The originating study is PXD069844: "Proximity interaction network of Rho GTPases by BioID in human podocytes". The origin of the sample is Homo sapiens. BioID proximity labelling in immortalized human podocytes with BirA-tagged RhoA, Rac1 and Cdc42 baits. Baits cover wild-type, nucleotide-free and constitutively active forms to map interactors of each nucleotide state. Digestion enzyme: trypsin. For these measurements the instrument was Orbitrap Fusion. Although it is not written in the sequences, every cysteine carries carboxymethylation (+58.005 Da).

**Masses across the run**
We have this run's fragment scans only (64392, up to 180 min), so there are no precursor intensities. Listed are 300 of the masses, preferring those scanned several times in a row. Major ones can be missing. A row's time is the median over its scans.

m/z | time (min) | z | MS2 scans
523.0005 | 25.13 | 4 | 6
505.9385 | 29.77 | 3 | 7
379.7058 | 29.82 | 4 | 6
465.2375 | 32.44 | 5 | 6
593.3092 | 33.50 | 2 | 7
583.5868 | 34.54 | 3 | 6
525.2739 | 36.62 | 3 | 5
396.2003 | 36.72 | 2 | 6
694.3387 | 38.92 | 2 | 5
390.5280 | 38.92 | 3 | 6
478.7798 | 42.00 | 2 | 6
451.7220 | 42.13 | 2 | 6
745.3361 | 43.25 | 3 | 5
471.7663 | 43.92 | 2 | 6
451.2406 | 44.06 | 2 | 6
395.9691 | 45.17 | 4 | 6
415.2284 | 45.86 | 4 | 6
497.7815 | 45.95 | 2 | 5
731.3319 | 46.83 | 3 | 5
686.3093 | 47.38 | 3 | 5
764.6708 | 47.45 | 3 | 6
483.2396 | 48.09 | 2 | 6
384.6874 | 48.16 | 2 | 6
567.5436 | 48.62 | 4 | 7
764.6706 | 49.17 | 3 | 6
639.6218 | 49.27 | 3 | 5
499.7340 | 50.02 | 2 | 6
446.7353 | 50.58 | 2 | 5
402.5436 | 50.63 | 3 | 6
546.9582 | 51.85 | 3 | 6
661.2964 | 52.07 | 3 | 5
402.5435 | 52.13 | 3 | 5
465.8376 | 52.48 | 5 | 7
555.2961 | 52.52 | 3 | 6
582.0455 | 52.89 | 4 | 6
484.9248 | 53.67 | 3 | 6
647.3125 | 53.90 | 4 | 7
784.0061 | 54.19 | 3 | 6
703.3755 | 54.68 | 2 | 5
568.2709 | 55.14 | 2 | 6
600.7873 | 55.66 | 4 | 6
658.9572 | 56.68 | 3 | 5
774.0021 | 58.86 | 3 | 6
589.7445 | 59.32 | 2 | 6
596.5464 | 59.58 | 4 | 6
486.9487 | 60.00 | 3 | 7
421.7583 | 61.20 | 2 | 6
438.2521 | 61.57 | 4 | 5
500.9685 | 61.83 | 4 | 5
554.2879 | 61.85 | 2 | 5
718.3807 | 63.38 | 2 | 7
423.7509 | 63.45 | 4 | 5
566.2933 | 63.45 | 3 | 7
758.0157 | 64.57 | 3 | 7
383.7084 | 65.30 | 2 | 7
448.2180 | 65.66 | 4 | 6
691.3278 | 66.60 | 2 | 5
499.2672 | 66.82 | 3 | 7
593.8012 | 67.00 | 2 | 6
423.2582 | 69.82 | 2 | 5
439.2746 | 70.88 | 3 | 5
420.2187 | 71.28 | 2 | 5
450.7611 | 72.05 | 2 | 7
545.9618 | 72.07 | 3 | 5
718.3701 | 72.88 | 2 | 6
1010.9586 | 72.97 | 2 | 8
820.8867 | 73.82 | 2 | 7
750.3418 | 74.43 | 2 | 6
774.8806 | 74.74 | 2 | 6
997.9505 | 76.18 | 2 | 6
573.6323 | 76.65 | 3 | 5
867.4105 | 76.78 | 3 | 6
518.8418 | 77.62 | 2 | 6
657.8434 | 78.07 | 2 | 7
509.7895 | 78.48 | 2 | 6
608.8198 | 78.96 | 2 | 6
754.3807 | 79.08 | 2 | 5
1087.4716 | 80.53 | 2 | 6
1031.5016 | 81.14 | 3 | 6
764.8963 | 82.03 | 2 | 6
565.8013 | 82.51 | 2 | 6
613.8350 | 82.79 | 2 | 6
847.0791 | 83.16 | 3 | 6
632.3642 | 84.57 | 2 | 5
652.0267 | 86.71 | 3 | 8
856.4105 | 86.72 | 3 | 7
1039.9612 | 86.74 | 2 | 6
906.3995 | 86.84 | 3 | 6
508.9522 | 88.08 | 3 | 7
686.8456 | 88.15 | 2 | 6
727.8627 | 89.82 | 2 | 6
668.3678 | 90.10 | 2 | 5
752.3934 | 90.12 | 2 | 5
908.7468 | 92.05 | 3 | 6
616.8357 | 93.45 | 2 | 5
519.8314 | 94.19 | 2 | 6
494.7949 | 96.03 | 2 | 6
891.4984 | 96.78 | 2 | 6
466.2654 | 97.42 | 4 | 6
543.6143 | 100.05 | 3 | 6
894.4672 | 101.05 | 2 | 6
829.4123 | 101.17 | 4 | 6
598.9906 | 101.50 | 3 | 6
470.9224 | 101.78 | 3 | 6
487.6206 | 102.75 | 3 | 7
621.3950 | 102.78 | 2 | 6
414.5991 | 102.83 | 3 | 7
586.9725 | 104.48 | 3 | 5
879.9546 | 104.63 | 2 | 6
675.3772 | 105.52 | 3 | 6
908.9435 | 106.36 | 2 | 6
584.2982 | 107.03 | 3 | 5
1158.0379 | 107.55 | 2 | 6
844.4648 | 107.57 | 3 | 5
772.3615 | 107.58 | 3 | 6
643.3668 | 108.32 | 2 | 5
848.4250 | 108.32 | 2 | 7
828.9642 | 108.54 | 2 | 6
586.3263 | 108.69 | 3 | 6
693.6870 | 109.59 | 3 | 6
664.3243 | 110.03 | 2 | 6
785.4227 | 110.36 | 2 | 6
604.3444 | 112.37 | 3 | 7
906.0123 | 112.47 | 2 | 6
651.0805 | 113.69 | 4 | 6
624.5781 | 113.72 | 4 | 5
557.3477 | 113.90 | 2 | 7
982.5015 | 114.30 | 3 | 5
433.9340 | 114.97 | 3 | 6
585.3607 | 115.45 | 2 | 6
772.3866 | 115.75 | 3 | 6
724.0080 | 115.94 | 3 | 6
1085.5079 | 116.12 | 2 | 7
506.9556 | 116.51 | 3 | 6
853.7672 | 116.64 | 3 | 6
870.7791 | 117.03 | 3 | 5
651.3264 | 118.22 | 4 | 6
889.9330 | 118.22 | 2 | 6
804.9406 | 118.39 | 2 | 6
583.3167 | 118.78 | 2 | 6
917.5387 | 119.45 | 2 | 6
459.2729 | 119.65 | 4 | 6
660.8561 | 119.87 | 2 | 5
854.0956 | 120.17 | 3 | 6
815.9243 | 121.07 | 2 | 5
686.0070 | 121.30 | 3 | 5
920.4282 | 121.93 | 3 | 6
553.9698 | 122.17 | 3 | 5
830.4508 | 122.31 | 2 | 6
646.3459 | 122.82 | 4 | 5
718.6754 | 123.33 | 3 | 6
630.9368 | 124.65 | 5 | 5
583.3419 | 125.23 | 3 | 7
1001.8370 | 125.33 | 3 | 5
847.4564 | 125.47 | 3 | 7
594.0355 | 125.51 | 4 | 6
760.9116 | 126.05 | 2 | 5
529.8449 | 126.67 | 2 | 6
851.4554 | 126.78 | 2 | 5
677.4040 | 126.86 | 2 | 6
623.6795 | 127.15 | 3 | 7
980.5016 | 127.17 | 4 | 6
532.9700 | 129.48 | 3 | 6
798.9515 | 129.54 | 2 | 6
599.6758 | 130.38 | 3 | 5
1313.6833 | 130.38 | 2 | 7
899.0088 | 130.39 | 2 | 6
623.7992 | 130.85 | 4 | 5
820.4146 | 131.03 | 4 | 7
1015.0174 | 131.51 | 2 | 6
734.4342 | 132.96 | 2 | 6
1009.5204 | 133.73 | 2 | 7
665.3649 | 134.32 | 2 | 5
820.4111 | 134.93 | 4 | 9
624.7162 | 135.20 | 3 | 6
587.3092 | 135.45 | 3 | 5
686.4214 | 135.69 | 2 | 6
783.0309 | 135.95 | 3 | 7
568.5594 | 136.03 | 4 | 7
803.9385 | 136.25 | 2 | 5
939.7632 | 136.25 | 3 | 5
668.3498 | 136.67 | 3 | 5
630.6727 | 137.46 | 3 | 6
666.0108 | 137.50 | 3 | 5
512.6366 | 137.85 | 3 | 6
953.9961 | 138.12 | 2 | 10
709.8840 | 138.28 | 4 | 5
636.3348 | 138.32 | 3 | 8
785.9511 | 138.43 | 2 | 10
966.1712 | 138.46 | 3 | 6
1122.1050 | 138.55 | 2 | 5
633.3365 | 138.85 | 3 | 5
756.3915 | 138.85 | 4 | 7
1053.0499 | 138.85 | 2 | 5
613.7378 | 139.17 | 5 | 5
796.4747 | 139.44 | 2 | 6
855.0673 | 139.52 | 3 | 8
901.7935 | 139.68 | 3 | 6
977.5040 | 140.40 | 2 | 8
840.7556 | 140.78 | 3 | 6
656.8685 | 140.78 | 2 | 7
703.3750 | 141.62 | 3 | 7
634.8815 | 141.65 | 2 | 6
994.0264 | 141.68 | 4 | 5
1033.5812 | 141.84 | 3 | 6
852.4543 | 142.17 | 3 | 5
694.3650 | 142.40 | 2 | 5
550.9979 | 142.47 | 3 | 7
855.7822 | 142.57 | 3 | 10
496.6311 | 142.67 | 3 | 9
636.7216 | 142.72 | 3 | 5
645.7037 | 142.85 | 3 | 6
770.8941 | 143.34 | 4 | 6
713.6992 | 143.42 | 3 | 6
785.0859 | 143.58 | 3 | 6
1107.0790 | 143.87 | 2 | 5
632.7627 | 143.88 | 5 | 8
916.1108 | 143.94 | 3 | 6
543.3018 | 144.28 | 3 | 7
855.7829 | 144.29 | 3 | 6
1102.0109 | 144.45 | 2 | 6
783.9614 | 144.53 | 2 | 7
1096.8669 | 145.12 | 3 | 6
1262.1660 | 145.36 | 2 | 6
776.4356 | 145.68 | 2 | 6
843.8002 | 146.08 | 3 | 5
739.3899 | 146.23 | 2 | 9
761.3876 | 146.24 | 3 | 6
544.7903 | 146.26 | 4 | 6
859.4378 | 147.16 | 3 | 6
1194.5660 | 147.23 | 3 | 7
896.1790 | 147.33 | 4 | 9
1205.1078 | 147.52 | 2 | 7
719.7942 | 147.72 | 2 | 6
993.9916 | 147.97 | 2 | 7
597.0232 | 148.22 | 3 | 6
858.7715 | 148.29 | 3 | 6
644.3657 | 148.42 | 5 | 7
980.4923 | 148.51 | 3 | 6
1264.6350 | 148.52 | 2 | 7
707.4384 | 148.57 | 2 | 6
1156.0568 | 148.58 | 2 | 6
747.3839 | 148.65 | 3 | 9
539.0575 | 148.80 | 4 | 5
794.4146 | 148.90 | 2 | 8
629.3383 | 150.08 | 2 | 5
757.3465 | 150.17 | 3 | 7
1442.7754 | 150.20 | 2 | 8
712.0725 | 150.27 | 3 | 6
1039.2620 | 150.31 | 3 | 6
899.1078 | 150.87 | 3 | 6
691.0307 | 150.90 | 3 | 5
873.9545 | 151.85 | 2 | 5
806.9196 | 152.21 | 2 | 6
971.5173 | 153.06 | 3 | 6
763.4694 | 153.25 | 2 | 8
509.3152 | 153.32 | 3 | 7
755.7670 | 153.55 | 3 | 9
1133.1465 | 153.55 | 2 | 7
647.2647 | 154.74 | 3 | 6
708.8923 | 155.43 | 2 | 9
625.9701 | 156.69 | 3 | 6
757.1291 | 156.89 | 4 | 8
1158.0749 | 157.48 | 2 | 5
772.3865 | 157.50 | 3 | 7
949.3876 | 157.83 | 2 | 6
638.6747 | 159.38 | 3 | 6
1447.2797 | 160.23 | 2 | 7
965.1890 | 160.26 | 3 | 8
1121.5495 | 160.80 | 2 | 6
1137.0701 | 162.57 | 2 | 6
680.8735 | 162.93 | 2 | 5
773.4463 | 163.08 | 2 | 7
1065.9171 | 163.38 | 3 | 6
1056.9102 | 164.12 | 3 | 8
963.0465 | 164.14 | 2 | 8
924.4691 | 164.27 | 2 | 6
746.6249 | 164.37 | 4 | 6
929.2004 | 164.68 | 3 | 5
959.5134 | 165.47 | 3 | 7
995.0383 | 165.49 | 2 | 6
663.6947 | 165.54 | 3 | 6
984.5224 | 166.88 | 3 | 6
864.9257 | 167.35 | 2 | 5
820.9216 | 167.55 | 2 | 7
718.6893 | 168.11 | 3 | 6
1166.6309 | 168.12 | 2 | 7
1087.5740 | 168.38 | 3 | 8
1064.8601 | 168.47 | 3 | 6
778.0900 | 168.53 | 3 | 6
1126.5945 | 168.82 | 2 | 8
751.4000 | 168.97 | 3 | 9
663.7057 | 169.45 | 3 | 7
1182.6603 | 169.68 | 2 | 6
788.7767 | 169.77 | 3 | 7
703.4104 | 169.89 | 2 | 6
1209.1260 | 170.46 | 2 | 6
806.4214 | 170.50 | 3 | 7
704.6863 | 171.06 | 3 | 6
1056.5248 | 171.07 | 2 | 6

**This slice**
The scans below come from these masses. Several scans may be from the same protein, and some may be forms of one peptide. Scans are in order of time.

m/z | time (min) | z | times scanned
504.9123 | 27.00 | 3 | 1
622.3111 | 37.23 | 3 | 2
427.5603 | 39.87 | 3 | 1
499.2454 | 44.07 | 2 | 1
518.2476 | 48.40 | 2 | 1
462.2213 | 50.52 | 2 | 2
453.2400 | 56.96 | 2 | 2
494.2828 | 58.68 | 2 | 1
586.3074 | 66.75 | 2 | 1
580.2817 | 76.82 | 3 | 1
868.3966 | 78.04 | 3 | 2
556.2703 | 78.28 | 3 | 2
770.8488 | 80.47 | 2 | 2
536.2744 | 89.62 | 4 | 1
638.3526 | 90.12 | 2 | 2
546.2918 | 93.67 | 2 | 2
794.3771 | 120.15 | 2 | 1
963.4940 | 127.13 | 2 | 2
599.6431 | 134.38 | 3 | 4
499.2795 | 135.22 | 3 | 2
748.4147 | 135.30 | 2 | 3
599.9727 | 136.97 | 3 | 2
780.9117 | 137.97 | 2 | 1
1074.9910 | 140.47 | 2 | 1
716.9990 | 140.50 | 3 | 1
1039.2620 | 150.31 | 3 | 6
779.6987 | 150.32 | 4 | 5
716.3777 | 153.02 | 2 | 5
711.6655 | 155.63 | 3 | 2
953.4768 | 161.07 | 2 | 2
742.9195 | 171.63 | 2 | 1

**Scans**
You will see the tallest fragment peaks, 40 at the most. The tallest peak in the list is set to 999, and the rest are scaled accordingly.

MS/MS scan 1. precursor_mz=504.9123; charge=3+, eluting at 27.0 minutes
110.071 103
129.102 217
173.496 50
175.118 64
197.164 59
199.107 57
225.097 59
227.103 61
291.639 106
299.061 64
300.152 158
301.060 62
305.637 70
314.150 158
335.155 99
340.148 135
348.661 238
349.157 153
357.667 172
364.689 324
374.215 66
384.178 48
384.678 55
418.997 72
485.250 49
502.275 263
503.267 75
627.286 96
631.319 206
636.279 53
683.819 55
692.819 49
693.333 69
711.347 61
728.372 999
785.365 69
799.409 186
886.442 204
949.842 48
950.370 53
Peptide candidates: {"KICSHSAPEQQAR": "99%"}
Protein: Surfeit locus protein 6 (SURF6, O75683)
Peak identities: 728.372 y6, 364.689 y6²⁺, 502.275 y4, 348.661 b6-H2O²⁺, 631.319 y5, 886.442 y8, 799.409 y7, 357.667 b6²⁺, 314.150 b5²⁺, 349.157 b6-NH3²⁺, 110.071 imm. H, 305.637 b5-NH3²⁺, 785.365 b7, 374.215 y3, 175.118 y1, 227.103 int(PE), 711.347 y6-NH3, 225.097 int(SH), 199.107 int(PE-CO), 683.819 y12-H2O²⁺, 636.279 y11²⁺, 485.250 y4-NH3, 692.819 y12²⁺, 384.178 b7-H2O²⁺

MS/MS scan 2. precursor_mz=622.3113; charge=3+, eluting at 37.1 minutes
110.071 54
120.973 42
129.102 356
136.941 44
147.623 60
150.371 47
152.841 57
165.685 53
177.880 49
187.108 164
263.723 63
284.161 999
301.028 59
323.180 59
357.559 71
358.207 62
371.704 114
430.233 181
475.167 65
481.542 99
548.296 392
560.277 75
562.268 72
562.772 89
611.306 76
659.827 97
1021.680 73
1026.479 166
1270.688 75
Peptide candidates: {"KGPQHPPPPSGPEEPGEK": "90%"}
Protein: Protein diaphanous homolog 3 (DIAPH3, Q9NSV4)
Peak identities: 548.296 b5, 129.102 y1-H2O, 430.233 y4, 1026.479 y10, 371.704 b7²⁺, 562.772 y11²⁺ M+1, 562.268 y11²⁺, 323.180 b6²⁺, 110.071 imm. H

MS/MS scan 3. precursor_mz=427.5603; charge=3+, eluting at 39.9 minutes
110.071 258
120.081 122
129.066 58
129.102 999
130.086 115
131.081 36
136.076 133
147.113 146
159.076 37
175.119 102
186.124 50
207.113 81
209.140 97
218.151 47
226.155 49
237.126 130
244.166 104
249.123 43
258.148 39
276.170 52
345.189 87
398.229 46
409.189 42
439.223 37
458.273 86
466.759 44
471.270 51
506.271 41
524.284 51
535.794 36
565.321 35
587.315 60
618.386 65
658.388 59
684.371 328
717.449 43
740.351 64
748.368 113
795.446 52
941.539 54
Peptide candidates: {"KEFKPEISM[+15.9949]R": "90%"}
Protein: Protein diaphanous homolog 3 (DIAPH3, Q9NSV4)
Peak identities: 684.371 y6-CH4SO, 120.081 imm. F, 748.368 y6, 175.119 y1, 345.189 y3-CH4SO, 458.273 y4-CH4SO, 587.315 y5-CH4SO, 409.189 y3, 258.148 b2

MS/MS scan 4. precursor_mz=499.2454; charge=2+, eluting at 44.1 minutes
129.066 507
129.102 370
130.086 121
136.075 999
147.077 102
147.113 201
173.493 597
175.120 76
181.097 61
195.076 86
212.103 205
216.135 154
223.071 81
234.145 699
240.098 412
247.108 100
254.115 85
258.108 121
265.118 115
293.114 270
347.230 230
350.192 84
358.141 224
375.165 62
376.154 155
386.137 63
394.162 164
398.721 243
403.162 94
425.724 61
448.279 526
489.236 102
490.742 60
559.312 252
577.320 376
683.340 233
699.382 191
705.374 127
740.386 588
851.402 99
Peptide candidates: {"EQYETLSK": "99%"}
Protein: Protein diaphanous homolog 3 (DIAPH3, Q9NSV4)
Peak identities: 136.075 imm. Y, 234.145 y2, 740.386 y6, 448.279 y4, 240.098 b2-H2O, 577.320 y5, 129.102 y1-H2O, 293.114 int(YE), 559.312 y5-H2O, 347.230 y3, 147.113 y1, 394.162 int(YET), 376.154 int(YET-H2O), 216.135 y2-H2O, 130.086 y1-NH3, 258.108 b2, 265.118 int(YE-CO), 403.162 b3-H2O, 425.724 y7-H2O²⁺

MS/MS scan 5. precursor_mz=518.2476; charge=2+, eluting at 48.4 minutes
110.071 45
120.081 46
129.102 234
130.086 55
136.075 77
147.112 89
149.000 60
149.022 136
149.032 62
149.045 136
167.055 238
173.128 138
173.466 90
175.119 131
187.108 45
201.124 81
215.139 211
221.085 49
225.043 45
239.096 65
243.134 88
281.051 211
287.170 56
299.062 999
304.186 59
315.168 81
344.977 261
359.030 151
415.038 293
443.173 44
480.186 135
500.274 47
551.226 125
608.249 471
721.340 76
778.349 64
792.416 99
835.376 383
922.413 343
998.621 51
Peptide candidates: {"LSGGLGAGSCR": "99%"}
Protein: Keratin, type I cytoskeletal 17 (KRT17, Q04695) (or a close relative), a common contaminant
Peak identities: 608.249 y6, 835.376 y9, 922.413 y10, 173.128 a2, 480.186 y4, 175.119 y1, 551.226 y5, 315.168 b4, 201.124 b2, 721.340 y7, 778.349 y8, 287.170 a4

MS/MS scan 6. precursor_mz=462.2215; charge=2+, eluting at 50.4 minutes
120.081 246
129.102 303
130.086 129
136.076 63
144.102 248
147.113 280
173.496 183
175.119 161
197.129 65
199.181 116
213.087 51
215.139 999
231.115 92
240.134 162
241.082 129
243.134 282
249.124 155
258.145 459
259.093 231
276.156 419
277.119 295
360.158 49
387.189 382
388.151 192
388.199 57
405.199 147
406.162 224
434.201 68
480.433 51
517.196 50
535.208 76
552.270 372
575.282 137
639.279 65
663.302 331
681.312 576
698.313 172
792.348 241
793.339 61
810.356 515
Peptide candidates: {"LEEFEEK": "99%"}
Protein: Protein diaphanous homolog 3 (DIAPH3, Q9NSV4)
Peak identities: 215.139 a2, 681.312 y5, 810.356 y6, 258.145 y2-H2O, 276.156 y2, 387.189 y3-H2O, 552.270 y4, 663.302 y5-H2O, 129.102 y1-H2O, 277.119 int(EF), 243.134 b2, 147.113 y1, 120.081 imm. F, 792.348 y6-H2O, 259.093 int(EE), 406.162 int(EEF), 388.151 int(EEF-H2O), 249.124 int(EF-CO), 405.199 y3, 130.086 y1-NH3, 241.082 int(EE-H2O), 535.208 int(EEFE), 793.339 y6-NH3

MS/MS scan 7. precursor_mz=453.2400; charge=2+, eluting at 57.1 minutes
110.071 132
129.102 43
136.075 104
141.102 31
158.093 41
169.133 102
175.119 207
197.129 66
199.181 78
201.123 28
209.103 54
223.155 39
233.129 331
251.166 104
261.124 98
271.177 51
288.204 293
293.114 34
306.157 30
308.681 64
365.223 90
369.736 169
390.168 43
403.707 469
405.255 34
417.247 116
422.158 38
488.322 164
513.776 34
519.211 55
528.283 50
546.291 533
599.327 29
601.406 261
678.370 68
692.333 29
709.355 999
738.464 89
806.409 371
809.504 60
Peptide candidates: {"VPYEEIR": "99%"}
Protein: Protein diaphanous homolog 3 (DIAPH3, Q9NSV4)
Peak identities: 709.355 y5, 546.291 y4, 403.707 y6²⁺, 806.409 y6, 233.129 int(PY-CO), 288.204 y2, 175.119 y1, 417.247 y3, 136.075 imm. Y, 169.133 a2, 261.124 int(PY), 197.129 b2, 519.211 int(PYEE), 271.177 y2-NH3, 528.283 y4-H2O, 390.168 int(PYE), 158.093 y1-NH3, 422.158 int(YEE), 293.114 int(YE), 692.333 y5-NH3

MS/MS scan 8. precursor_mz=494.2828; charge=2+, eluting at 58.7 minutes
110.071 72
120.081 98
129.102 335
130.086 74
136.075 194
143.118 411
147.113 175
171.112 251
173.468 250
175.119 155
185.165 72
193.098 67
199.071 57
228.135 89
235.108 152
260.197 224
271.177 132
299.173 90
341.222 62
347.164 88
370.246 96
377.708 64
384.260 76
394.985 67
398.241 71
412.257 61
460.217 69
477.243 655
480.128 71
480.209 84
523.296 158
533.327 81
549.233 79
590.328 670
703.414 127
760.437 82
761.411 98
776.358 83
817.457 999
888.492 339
Peptide candidates: {"VAGGLLGSGTR": "99%"}
Protein: Leucine zipper putative tumor suppressor 2 (LZTS2, Q9BRK4)
Peak identities: 817.457 y9, 590.328 y6, 477.243 y5, 143.118 a2, 888.492 y10, 171.112 b2, 175.119 y1, 703.414 y7, 370.246 a5, 299.173 int(AGGL), 228.135 b3, 760.437 y8, 398.241 b5, 460.217 y5-NH3, 341.222 int(GGLL)

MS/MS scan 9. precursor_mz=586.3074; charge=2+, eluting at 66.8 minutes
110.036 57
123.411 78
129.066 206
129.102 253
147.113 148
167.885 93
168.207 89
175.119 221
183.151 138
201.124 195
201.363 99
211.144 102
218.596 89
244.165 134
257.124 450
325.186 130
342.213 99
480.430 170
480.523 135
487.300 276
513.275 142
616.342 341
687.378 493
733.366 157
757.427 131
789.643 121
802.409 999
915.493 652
Peptide candidates: {"AGQLDAEAAGLR": "99%"}
Protein: Leucine zipper putative tumor suppressor 2 (LZTS2, Q9BRK4)
Peak identities: 802.409 y8, 915.493 y9, 687.378 y7, 257.124 b3, 616.342 y6, 487.300 y5, 175.119 y1, 129.066 b2, 513.275 y10-H2O²⁺

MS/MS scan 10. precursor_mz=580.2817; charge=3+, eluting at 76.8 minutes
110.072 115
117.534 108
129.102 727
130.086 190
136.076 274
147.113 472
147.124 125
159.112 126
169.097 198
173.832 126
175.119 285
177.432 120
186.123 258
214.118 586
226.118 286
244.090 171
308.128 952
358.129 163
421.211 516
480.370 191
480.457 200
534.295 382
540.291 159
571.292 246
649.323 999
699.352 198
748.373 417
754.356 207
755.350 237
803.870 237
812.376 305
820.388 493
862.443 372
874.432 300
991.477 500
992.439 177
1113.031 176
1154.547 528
Peptide candidates: {"VNENKYENVDLLCK": "99%"}
Protein: Protein diaphanous homolog 3 (DIAPH3, Q9NSV4)
Peak identities: 649.323 y5, 308.128 y2, 129.102 y1-H2O, 214.118 b2, 1154.547 y9, 421.211 y3, 991.477 y8, 820.388 y13²⁺, 147.113 y1, 748.373 b6, 534.295 y4, 862.443 y7, 136.076 imm. Y, 186.123 a2, 754.356 y12-H2O²⁺, 130.086 y1-NH3

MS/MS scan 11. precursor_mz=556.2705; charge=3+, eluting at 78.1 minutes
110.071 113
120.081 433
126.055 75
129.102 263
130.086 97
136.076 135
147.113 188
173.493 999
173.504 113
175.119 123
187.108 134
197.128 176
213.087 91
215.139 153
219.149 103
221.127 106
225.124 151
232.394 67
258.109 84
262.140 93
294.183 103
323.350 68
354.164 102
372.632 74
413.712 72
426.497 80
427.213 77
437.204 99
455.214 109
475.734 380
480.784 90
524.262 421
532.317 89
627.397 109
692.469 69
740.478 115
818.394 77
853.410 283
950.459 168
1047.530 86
Peptide candidates: {"ELETFPPPEDLHDK": "90%"}
Protein: Protein diaphanous homolog 3 (DIAPH3, Q9NSV4)
Peak identities: 120.081 imm. F, 524.262 y9²⁺, 475.734 y8²⁺, 853.410 y7, 129.102 y1-H2O, 147.113 y1, 950.459 y8, 215.139 a2, 225.124 b2-H2O, 110.071 imm. H, 455.214 b4-H2O, 354.164 b3-H2O, 130.086 y1-NH3, 262.140 y2, 1047.530 y9, 427.213 y7²⁺

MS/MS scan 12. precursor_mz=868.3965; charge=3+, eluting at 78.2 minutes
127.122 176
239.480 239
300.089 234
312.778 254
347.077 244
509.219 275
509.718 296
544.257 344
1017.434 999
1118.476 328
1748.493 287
Peptide candidates: {"KAEEATEAQEVVEATPEGACTEPR": "60%"}
Protein: Surfeit locus protein 6 (SURF6, O75683), if the peptide is right
Peak identities: 1017.434 y9, 544.257 b10²⁺, 1118.476 y10, 509.718 y9²⁺ M+1, 509.219 y9²⁺

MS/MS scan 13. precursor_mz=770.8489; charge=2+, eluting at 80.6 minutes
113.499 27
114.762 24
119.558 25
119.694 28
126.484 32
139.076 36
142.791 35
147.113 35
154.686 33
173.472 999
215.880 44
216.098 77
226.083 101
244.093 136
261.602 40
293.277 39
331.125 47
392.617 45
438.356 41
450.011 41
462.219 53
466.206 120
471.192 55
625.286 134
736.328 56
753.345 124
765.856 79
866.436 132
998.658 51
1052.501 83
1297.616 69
Peptide candidates: {"NESGTWIQYGEEK": "99%"}
Protein: Zinc finger CCCH-type antiviral protein 1 (ZC3HAV1, Q7Z2W4)
Peak identities: 244.093 b2, 625.286 y5, 866.436 y7, 753.345 y6, 226.083 b2-H2O, 1052.501 y8, 216.098 a2, 1297.616 y11, 736.328 y6-NH3, 471.192 b5-H2O, 462.219 y4, 331.125 b3, 147.113 y1

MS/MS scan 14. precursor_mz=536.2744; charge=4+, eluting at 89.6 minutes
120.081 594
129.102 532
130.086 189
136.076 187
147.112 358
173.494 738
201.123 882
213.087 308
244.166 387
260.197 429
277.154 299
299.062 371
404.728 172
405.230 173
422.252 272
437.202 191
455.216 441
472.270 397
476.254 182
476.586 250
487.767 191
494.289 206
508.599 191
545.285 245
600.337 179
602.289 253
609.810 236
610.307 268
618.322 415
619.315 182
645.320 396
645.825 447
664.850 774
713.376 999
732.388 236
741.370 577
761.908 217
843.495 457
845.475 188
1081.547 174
Against scan 11, the neutral mass is about 475.28 Da heavier. Recurring here: scan 11's y1. Shifted by that mass, divided by the ion's charge: scan 11's y7²⁺ to 664.850 (y11²⁺ here), y8²⁺ to 713.376 (y12²⁺ here), y9²⁺ to 761.908 (y13²⁺ here).
Peptide candidates: {"ELETFPPPEDLHDKFVTK": "90%"}
Protein: Protein diaphanous homolog 3 (DIAPH3, Q9NSV4)
Peak identities: 713.376 y12²⁺, 664.850 y11²⁺, 120.081 imm. F, 129.102 y1-H2O, 455.216 b4-H2O, 147.112 y1, 602.289 b5-H2O, 761.908 y13²⁺, 494.289 y4, 130.086 y1-NH3

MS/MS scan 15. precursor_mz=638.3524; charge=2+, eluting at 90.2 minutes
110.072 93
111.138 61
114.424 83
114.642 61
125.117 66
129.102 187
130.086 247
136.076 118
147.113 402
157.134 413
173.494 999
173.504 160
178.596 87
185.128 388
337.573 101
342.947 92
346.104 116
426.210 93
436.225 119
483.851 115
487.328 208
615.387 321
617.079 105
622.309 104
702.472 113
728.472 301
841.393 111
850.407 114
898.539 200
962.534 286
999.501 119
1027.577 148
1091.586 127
Peptide candidates: {"LAESM[+15.9949]IQNLIK": "99%"}
Protein: Protein diaphanous homolog 3 (DIAPH3, Q9NSV4)
Peak identities: 157.134 a2, 147.113 y1, 185.128 b2, 615.387 y5, 728.472 y6, 962.534 y8, 130.086 y1-NH3, 487.328 y4, 898.539 y8-CH4SO, 129.102 y1-H2O, 1091.586 y9

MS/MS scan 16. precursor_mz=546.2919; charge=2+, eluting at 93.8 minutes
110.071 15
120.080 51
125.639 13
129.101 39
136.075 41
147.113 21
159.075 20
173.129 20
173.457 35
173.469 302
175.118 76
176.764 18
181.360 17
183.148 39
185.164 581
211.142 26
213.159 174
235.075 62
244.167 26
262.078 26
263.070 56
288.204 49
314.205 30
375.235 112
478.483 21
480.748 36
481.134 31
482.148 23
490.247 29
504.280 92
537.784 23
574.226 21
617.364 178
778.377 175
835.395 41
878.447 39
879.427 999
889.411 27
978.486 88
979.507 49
Peptide candidates: {"LVTCLESLR": "99%"}
Protein: Protein diaphanous homolog 3 (DIAPH3, Q9NSV4)
Peak identities: 879.427 y7, 185.164 a2, 617.364 y5, 778.377 y6, 213.159 b2, 375.235 y3, 504.280 y4, 978.486 y8, 175.118 y1, 235.075 int(TC-CO), 263.070 int(TC), 288.204 y2, 480.748 y8-H2O²⁺, 314.205 b3, 537.784 precursor-NH3²⁺

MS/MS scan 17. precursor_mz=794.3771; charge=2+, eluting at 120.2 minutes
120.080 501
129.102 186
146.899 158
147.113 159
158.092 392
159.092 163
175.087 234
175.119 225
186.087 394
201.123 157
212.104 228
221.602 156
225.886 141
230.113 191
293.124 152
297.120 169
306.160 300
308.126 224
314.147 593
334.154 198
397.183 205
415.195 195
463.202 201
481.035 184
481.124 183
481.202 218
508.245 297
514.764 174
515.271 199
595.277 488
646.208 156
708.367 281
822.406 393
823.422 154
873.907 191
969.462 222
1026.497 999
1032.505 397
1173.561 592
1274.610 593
Peptide candidates: {"NAQTFGFNLSSLCK": "99%"}
Protein: Protein diaphanous homolog 3 (DIAPH3, Q9NSV4)
Peak identities: 1026.497 y9, 314.147 b3, 1274.610 y11, 1173.561 y10, 120.080 imm. F, 595.277 y5, 186.087 b2, 822.406 y7, 158.092 a2, 508.245 y4, 708.367 y6, 212.104 int(QT-H2O), 308.126 y2, 969.462 y8, 397.183 b4-H2O, 415.195 b4, 230.113 int(QT), 129.102 y1-H2O, 297.120 b3-NH3, 147.113 y1, 201.123 int(LS)

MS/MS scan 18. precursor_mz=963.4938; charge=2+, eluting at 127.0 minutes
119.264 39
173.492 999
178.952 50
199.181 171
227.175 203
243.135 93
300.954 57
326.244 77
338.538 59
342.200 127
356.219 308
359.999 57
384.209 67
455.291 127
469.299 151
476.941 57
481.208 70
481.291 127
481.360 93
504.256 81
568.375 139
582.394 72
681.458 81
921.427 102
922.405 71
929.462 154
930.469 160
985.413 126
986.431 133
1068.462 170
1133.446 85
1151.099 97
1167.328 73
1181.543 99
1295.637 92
Peptide candidates: {"LLELVLLM[+15.9949]GNYM[+15.9949]NAGSR": "90%"}
Protein: Protein diaphanous homolog 3 (DIAPH3, Q9NSV4)
Peak identities: 356.219 b3, 227.175 b2, 199.181 a2, 469.299 b4, 568.375 b5, 342.200 int(ELV), 985.413 y9, 1181.543 y11-CH4SO, 504.256 y5, 681.458 b6, 326.244 int(LVL)

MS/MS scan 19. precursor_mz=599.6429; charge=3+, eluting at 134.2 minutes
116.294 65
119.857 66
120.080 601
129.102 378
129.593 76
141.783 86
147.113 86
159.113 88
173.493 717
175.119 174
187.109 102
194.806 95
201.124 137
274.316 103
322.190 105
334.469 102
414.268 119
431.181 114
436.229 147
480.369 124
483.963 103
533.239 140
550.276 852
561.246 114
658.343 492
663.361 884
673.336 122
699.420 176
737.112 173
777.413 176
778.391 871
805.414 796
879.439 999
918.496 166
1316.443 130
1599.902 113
Peptide candidates: {"KVSVEDFLTDLNNFR": "99%"}
Protein: Protein diaphanous homolog 3 (DIAPH3, Q9NSV4)
Peak identities: 879.439 y7, 663.361 y5, 778.391 y6, 550.276 y4, 805.414 b7, 120.080 imm. F, 658.343 b6, 777.413 a7, 175.119 y1, 918.496 b8, 436.229 y3, 533.239 y4-NH3, 414.268 b4, 431.181 int(SVED), 322.190 y2, 187.109 int(VS), 159.113 int(VS-CO)

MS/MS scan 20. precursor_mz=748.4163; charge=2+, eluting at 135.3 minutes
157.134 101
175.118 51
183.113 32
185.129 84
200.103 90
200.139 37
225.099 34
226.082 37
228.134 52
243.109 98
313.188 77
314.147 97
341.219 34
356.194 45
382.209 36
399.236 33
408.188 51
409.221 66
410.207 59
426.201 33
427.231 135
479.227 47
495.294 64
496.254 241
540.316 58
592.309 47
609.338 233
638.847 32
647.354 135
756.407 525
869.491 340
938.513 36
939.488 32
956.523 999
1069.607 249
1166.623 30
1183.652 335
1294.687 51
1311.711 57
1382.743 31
Peptide candidates: {"IAQNLSIFLSSFR": "99%"}
Protein: Protein diaphanous homolog 3 (DIAPH3, Q9NSV4)
Peak identities: 956.523 y8, 756.407 y6, 869.491 y7, 1183.652 y10, 1069.607 y9, 496.254 y4, 609.338 y5, 647.354 y11-H2O²⁺, 427.231 b4, 157.134 a2, 243.109 int(QN), 314.147 int(AQN), 200.103 int(AQ), 185.129 b2, 313.188 b3, 409.221 y3, 410.207 b4-NH3, 540.316 b5, 1311.711 y11, 228.134 int(NL), 175.118 y1, 1294.687 y11-NH3, 479.227 y4-NH3, 592.309 y5-NH3, 356.194 int(QNL), 200.139 int(NL-CO), 938.513 y8-H2O, 399.236 a4, 1382.743 y12, 1166.623 y10-NH3

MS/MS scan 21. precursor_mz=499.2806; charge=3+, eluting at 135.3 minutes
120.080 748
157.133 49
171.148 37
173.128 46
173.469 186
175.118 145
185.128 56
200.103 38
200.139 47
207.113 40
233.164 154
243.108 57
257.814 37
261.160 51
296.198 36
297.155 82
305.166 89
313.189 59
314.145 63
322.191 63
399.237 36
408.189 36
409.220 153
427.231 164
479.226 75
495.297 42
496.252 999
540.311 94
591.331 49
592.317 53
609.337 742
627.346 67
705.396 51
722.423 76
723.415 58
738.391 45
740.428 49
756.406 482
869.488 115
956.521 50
Same neutral mass as scan 20, in a different charge state and at about the same time. Recurring here: scan 20's b5, y1, y3, y4, y5, y6, y7 and y8.
Peptide candidates: {"IAQNLSIFLSSFR": "99%"}
Protein: Protein diaphanous homolog 3 (DIAPH3, Q9NSV4)
Peak identities: 496.252 y4, 120.080 imm. F, 609.337 y5, 756.406 y6, 427.231 b4, 233.164 int(IF-CO), 409.220 y3, 175.118 y1, 869.488 y7, 540.311 b5, 722.423 b7-H2O, 479.226 y4-NH3, 627.346 b6, 322.191 y2, 314.145 int(AQN), 313.189 b3, 723.415 b7-NH3, 243.108 int(QN), 185.128 b2, 261.160 int(IF), 956.521 y8, 591.331 y5-H2O, 740.428 b7, 157.133 a2, 738.391 y6-H2O, 200.103 int(AQ), 399.237 a4

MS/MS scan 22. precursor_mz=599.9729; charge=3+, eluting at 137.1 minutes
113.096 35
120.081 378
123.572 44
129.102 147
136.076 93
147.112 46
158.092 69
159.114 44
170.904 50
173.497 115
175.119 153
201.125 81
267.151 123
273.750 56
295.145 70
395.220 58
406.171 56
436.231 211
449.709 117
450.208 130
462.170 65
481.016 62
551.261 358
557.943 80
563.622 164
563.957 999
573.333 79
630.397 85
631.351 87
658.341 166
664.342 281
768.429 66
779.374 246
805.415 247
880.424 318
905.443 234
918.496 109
Compared with scan 19, the neutral mass is about 0.99 Da heavier. Recurring here: scan 19's b6, b7, b8, y1 and y3. Moved by the same mass: that scan's y4 to 551.261, y5 to 664.342, y6 to 779.374, y7 to 880.424.
Peptide candidates: {"KVSVEDFLTDLN[+0.9840]NFR": "98%"}
Protein: Protein diaphanous homolog 3 (DIAPH3, Q9NSV4)
Peak identities: 120.081 imm. F, 551.261 y4, 880.424 y7, 664.342 y5, 805.415 b7, 779.374 y6, 436.231 y3, 658.341 b6, 175.119 y1, 918.496 b8, 158.092 y1-NH3

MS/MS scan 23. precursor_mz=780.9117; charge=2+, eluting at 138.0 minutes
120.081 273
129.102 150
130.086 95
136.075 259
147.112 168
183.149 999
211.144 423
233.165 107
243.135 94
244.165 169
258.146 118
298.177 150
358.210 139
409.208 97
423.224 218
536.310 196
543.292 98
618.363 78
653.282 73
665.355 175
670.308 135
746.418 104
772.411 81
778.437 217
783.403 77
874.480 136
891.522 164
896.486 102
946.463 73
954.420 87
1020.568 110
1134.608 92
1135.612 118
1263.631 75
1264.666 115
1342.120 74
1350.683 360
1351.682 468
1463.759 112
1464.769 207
Peptide candidates: {"PLSENELLELFEK": "99%"}
Protein: Protein diaphanous homolog 3 (DIAPH3, Q9NSV4)
Peak identities: 183.149 a2, 1351.682 y11 M+1, 211.144 b2, 1350.683 y11, 120.081 imm. F, 423.224 y3, 778.437 y6, 536.310 y4, 665.355 y5, 147.112 y1, 891.522 y7, 129.102 y1-H2O, 298.177 b3, 874.480 y7-NH3, 670.308 b6, 258.146 y2-H2O, 1135.612 y9 M+1, 1463.759 y12, 1020.568 y8, 896.486 b8, 409.208 b4-H2O, 130.086 y1-NH3, 243.135 int(EL), 1134.608 y9, 772.411 precursor-NH3²⁺, 783.403 b7, 1263.631 y10, 653.282 b6-NH3

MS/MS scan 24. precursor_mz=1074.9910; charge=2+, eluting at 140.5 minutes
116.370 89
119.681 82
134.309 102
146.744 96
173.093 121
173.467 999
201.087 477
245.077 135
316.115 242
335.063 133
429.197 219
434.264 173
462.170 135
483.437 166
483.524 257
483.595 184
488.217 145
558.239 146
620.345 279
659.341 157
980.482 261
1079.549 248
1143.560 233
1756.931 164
Peptide candidates: {"AELDEAYDVYNM[+15.9949]VWSTVK": "90%"}
Protein: Protein diaphanous homolog 3 (DIAPH3, Q9NSV4)
Peak identities: 201.087 b2, 620.345 y5, 980.482 y8, 1079.549 y9-CH4SO, 316.115 int(DEA), 1143.560 y9, 429.197 b4, 434.264 y4, 558.239 b5, 173.093 a2

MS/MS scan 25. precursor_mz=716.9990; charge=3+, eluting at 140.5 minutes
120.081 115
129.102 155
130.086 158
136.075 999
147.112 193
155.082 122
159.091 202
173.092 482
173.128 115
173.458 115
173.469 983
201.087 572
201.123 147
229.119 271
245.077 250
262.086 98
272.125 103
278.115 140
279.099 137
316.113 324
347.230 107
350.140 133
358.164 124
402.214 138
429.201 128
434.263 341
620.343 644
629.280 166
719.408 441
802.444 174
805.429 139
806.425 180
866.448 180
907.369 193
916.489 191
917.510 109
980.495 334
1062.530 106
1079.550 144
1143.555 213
The same neutral mass as scan 24, in a different charge state and at about the same time. Recurring here: scan 24's b2, b4, y4, y5, y8 and y9.
Peptide candidates: {"AELDEAYDVYNM[+15.9949]VWSTVK": "99%"}
Protein: Protein diaphanous homolog 3 (DIAPH3, Q9NSV4)
Peak identities: 136.075 imm. Y, 620.343 y5, 201.087 b2, 173.092 a2, 719.408 y6, 434.263 y4, 980.495 y8, 316.113 int(DEA), 229.119 int(LD), 245.077 int(DE), 1143.555 y9, 159.091 imm. W, 147.112 y1, 907.369 b8, 916.489 y8-CH4SO, 866.448 y7, 802.444 y7-CH4SO, 629.280 b6, 130.086 y1-NH3, 129.102 y1-H2O, 201.123 int(TV), 1079.550 y9-CH4SO, 278.115 int(YN), 279.099 int(YD), 429.201 b4, 358.164 int(ELD), 173.128 int(TV-CO), 347.230 y3, 262.086 int(NM[+15.9949])

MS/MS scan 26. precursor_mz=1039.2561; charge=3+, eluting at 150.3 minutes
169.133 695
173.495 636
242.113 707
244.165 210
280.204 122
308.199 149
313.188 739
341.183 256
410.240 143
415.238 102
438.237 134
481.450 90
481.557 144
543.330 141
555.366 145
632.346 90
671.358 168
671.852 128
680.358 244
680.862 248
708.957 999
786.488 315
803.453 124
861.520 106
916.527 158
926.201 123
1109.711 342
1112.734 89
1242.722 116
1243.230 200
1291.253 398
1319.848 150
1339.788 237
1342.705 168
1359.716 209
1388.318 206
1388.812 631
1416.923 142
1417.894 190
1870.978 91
Peptide candidates: {"SGPVPPPPPLGFLGGQNSPPLPILPFGLKPK": "90%"}
Protein: Protein diaphanous homolog 3 (DIAPH3, Q9NSV4)
Peak identities: 708.957 y13²⁺, 313.188 a4, 242.113 b3, 1388.812 y27²⁺ M+1, 1291.253 y25²⁺, 1109.711 y10, 786.488 y7, 341.183 b4, 1339.788 y26²⁺, 244.165 y2, 1388.318 y27²⁺, 1243.230 y24²⁺ M+1, 1319.848 y12, 308.199 int(PPL), 555.366 y10²⁺, 410.240 a5, 1416.923 y13, 543.330 int(PFGLK), 438.237 b5, 1242.722 y24²⁺, 415.238 int(PLGF), 632.346 b7

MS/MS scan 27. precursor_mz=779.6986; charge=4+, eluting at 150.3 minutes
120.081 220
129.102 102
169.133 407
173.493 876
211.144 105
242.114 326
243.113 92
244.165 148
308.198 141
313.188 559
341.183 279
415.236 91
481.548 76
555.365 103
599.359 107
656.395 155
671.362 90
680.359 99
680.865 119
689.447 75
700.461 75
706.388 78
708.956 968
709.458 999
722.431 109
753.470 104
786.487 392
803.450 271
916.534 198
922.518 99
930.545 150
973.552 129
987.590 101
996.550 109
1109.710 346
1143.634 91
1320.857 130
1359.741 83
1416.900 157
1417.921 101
The same neutral mass as scan 26, in a different charge state and at about the same time. The peaks in common include that scan's b3, b4, y2, y7, y10, y10²⁺, y13 and y13²⁺.
Peptide candidates: {"SGPVPPPPPLGFLGGQNSPPLPILPFGLKPK": "90%"}
Protein: Protein diaphanous homolog 3 (DIAPH3, Q9NSV4)
Peak identities: 709.458 y13²⁺ M+1, 708.956 y13²⁺, 313.188 a4, 786.487 y7, 1109.710 y10, 242.114 b3, 341.183 b4, 120.081 imm. F, 1416.900 y13, 930.545 y18²⁺, 244.165 y2, 308.198 int(PPL), 996.550 b11, 599.359 int(PPPPPL), 555.365 y10²⁺, 129.102 y1-H2O, 415.236 int(PLGF), 1143.634 b12, 689.447 y6

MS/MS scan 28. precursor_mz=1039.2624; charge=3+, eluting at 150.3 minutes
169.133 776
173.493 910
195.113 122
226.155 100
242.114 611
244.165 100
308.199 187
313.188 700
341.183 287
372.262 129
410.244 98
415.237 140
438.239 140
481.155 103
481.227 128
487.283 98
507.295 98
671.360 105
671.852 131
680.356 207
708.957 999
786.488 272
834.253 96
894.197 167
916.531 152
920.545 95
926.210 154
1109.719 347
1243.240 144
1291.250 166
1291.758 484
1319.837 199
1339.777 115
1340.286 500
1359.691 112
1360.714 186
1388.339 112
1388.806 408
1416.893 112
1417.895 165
Same neutral mass as scan 27, in a different charge state and at about the same time. Shared peaks include that scan's b3, b4, y2, y7, y10, y13 and y13²⁺.
Peptide candidates: {"SGPVPPPPPLGFLGGQNSPPLPILPFGLKPK": "90%"}
Protein: Protein diaphanous homolog 3 (DIAPH3, Q9NSV4)
Peak identities: 708.957 y13²⁺, 313.188 a4, 242.114 b3, 1291.758 y25²⁺ M+1, 1109.719 y10, 341.183 b4, 786.488 y7, 1319.837 y12, 308.199 int(PPL), 1291.250 y25²⁺, 1417.895 y13 M+1, 438.239 b5, 415.237 int(PLGF), 372.262 y3, 1339.777 y26²⁺, 1416.893 y13, 226.155 y2-H2O, 244.165 y2, 410.244 a5

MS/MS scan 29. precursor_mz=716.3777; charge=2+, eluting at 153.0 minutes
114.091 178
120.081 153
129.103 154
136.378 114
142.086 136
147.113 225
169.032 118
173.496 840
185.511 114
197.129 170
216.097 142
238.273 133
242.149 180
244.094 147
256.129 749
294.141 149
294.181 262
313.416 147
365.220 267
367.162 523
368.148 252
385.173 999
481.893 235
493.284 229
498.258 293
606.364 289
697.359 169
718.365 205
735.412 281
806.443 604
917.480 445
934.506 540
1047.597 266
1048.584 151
Peptide candidates: {"[+27.9949]-INELQAELQAFK": "85%"}
Protein: Protein diaphanous homolog 3 (DIAPH3, Q9NSV4)
Peak identities: 385.173 b3, 256.129 b2, 806.443 y7, 934.506 y8, 367.162 b3-H2O, 917.480 y8-NH3, 498.258 b4, 606.364 y5, 735.412 y6, 365.220 y3, 1047.597 y9, 294.181 y2, 368.148 b3-NH3, 493.284 y4, 147.113 y1, 718.365 y6-NH3, 242.149 int(LQ), 114.091 a1, 697.359 b6, 129.103 y1-H2O, 120.081 imm. F, 244.094 int(NE), 216.097 int(NE-CO), 142.086 b1

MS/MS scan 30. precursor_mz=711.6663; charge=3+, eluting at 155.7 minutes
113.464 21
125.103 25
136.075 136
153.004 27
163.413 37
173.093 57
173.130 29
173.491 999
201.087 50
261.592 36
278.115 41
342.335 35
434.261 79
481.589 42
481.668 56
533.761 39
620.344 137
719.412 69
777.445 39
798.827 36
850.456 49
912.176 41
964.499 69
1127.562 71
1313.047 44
Against scan 24, the neutral mass is about 15.99 Da lighter. Recurring here: scan 24's b2, y4 and y5. Shifted by that mass: scan 24's y8 to 964.499, y9 to 1127.562.
Peptide candidates: {"AELDEAYDVYNMVWSTVK": "90%"}
Protein: Protein diaphanous homolog 3 (DIAPH3, Q9NSV4)
Peak identities: 620.344 y5, 136.075 imm. Y, 434.261 y4, 1127.562 y9, 719.412 y6, 964.499 y8, 173.093 a2, 201.087 b2, 850.456 y7

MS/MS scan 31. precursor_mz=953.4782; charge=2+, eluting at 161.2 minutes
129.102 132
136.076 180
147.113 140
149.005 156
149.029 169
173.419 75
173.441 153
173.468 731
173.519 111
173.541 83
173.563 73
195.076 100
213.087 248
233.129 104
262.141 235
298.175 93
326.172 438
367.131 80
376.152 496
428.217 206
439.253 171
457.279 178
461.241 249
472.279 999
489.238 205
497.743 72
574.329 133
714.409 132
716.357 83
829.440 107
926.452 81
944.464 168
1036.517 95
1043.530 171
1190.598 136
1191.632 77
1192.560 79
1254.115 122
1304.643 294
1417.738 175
Peptide candidates: {"YPDILNFVDDLEPLDK": "99%"}
Protein: Protein diaphanous homolog 3 (DIAPH3, Q9NSV4)
Peak identities: 472.279 y4, 376.152 b3, 326.172 int(PDI), 1304.643 y11, 461.241 a4, 213.087 int(PD), 262.141 y2, 489.238 b4, 136.076 imm. Y, 1417.738 y12, 1043.530 y9, 944.464 y8, 147.113 y1, 1190.598 y10, 129.102 y1-H2O, 714.409 y6, 829.440 y7, 233.129 a2, 716.357 b6, 926.452 y8-H2O, 1192.560 b10

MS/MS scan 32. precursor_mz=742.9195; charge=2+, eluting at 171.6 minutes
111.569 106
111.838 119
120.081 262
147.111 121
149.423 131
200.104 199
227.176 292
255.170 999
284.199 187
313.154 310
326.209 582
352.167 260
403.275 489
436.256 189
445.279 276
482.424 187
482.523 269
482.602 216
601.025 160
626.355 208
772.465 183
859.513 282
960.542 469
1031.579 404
Peptide candidates: {"[+27.9949]-ILAQATSDLVNAIK": "85%"}
Protein: Talin-1 (TLN1, Q9Y490)
Peak identities: 255.170 b2, 326.209 b3, 960.542 y9, 1031.579 y10, 227.176 a2, 445.279 y4, 626.355 b6, 200.104 int(AQ), 436.256 b4-H2O, 772.465 y7, 147.111 y1

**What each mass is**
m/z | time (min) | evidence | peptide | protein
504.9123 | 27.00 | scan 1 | KICSHSAPEQQAR | SURF6
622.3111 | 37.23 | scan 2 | KGPQHPPPPSGPEEPGEK | DIAPH3
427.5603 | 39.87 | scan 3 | KEFKPEISM[+15.9949]R | DIAPH3
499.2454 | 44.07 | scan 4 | EQYETLSK | DIAPH3
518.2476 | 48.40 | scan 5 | LSGGLGAGSCR | KRT17 (or a close relative), a contaminant
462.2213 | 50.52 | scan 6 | LEEFEEK | DIAPH3
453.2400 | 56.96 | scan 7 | VPYEEIR | DIAPH3
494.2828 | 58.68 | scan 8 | VAGGLLGSGTR | LZTS2
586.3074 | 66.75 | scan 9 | AGQLDAEAAGLR | LZTS2
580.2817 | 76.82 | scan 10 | VNENKYENVDLLCK | DIAPH3
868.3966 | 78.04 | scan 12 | KAEEATEAQEVVEATPEGACTEPR (uncertain) | SURF6, if the peptide is right
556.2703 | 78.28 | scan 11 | ELETFPPPEDLHDK | DIAPH3
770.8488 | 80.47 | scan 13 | NESGTWIQYGEEK | ZC3HAV1
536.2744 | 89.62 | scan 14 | ELETFPPPEDLHDKFVTK | DIAPH3
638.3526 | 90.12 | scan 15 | LAESM[+15.9949]IQNLIK | DIAPH3
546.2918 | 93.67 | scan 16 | LVTCLESLR | DIAPH3
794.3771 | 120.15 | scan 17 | NAQTFGFNLSSLCK | DIAPH3
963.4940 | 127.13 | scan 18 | LLELVLLM[+15.9949]GNYM[+15.9949]NAGSR | DIAPH3
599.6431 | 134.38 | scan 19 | KVSVEDFLTDLNNFR | DIAPH3
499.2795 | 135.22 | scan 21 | IAQNLSIFLSSFR | DIAPH3
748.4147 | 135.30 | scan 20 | IAQNLSIFLSSFR | DIAPH3
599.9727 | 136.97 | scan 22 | KVSVEDFLTDLN[+0.9840]NFR | DIAPH3
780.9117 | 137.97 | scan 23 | PLSENELLELFEK | DIAPH3
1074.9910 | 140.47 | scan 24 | AELDEAYDVYNM[+15.9949]VWSTVK | DIAPH3
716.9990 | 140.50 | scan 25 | AELDEAYDVYNM[+15.9949]VWSTVK | DIAPH3
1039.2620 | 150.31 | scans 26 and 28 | SGPVPPPPPLGFLGGQNSPPLPILPFGLKPK | DIAPH3
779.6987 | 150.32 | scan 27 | SGPVPPPPPLGFLGGQNSPPLPILPFGLKPK | DIAPH3
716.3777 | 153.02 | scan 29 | [+27.9949]-INELQAELQAFK | DIAPH3
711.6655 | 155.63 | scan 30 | AELDEAYDVYNMVWSTVK | DIAPH3
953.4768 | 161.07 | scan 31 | YPDILNFVDDLEPLDK | DIAPH3
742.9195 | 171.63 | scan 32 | [+27.9949]-ILAQATSDLVNAIK | TLN1

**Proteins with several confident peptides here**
- Scans 2, 3, 4, 6, 7, 10, 11, 14, 15, 16, 17, 18, 19, 20, 21, 22, 23, 24, 25, 26, 27, 28, 29, 30 and 31: 19 peptides of Protein diaphanous homolog 3 (DIAPH3, Q9NSV4). These scans cover residues 39-56, 116-128, 192-200, 412-429, 502-508, 537-548, 607-647, 668-681, 719-738, 749-759, 839-869, 894-909, 935-952, 962-969 and 991-1005 of its 1193 residues.
- Scans 8 and 9: 2 peptides of Leucine zipper putative tumor suppressor 2 (LZTS2, Q9BRK4). These scans cover residues 289-299 and 527-538 of its 669 residues.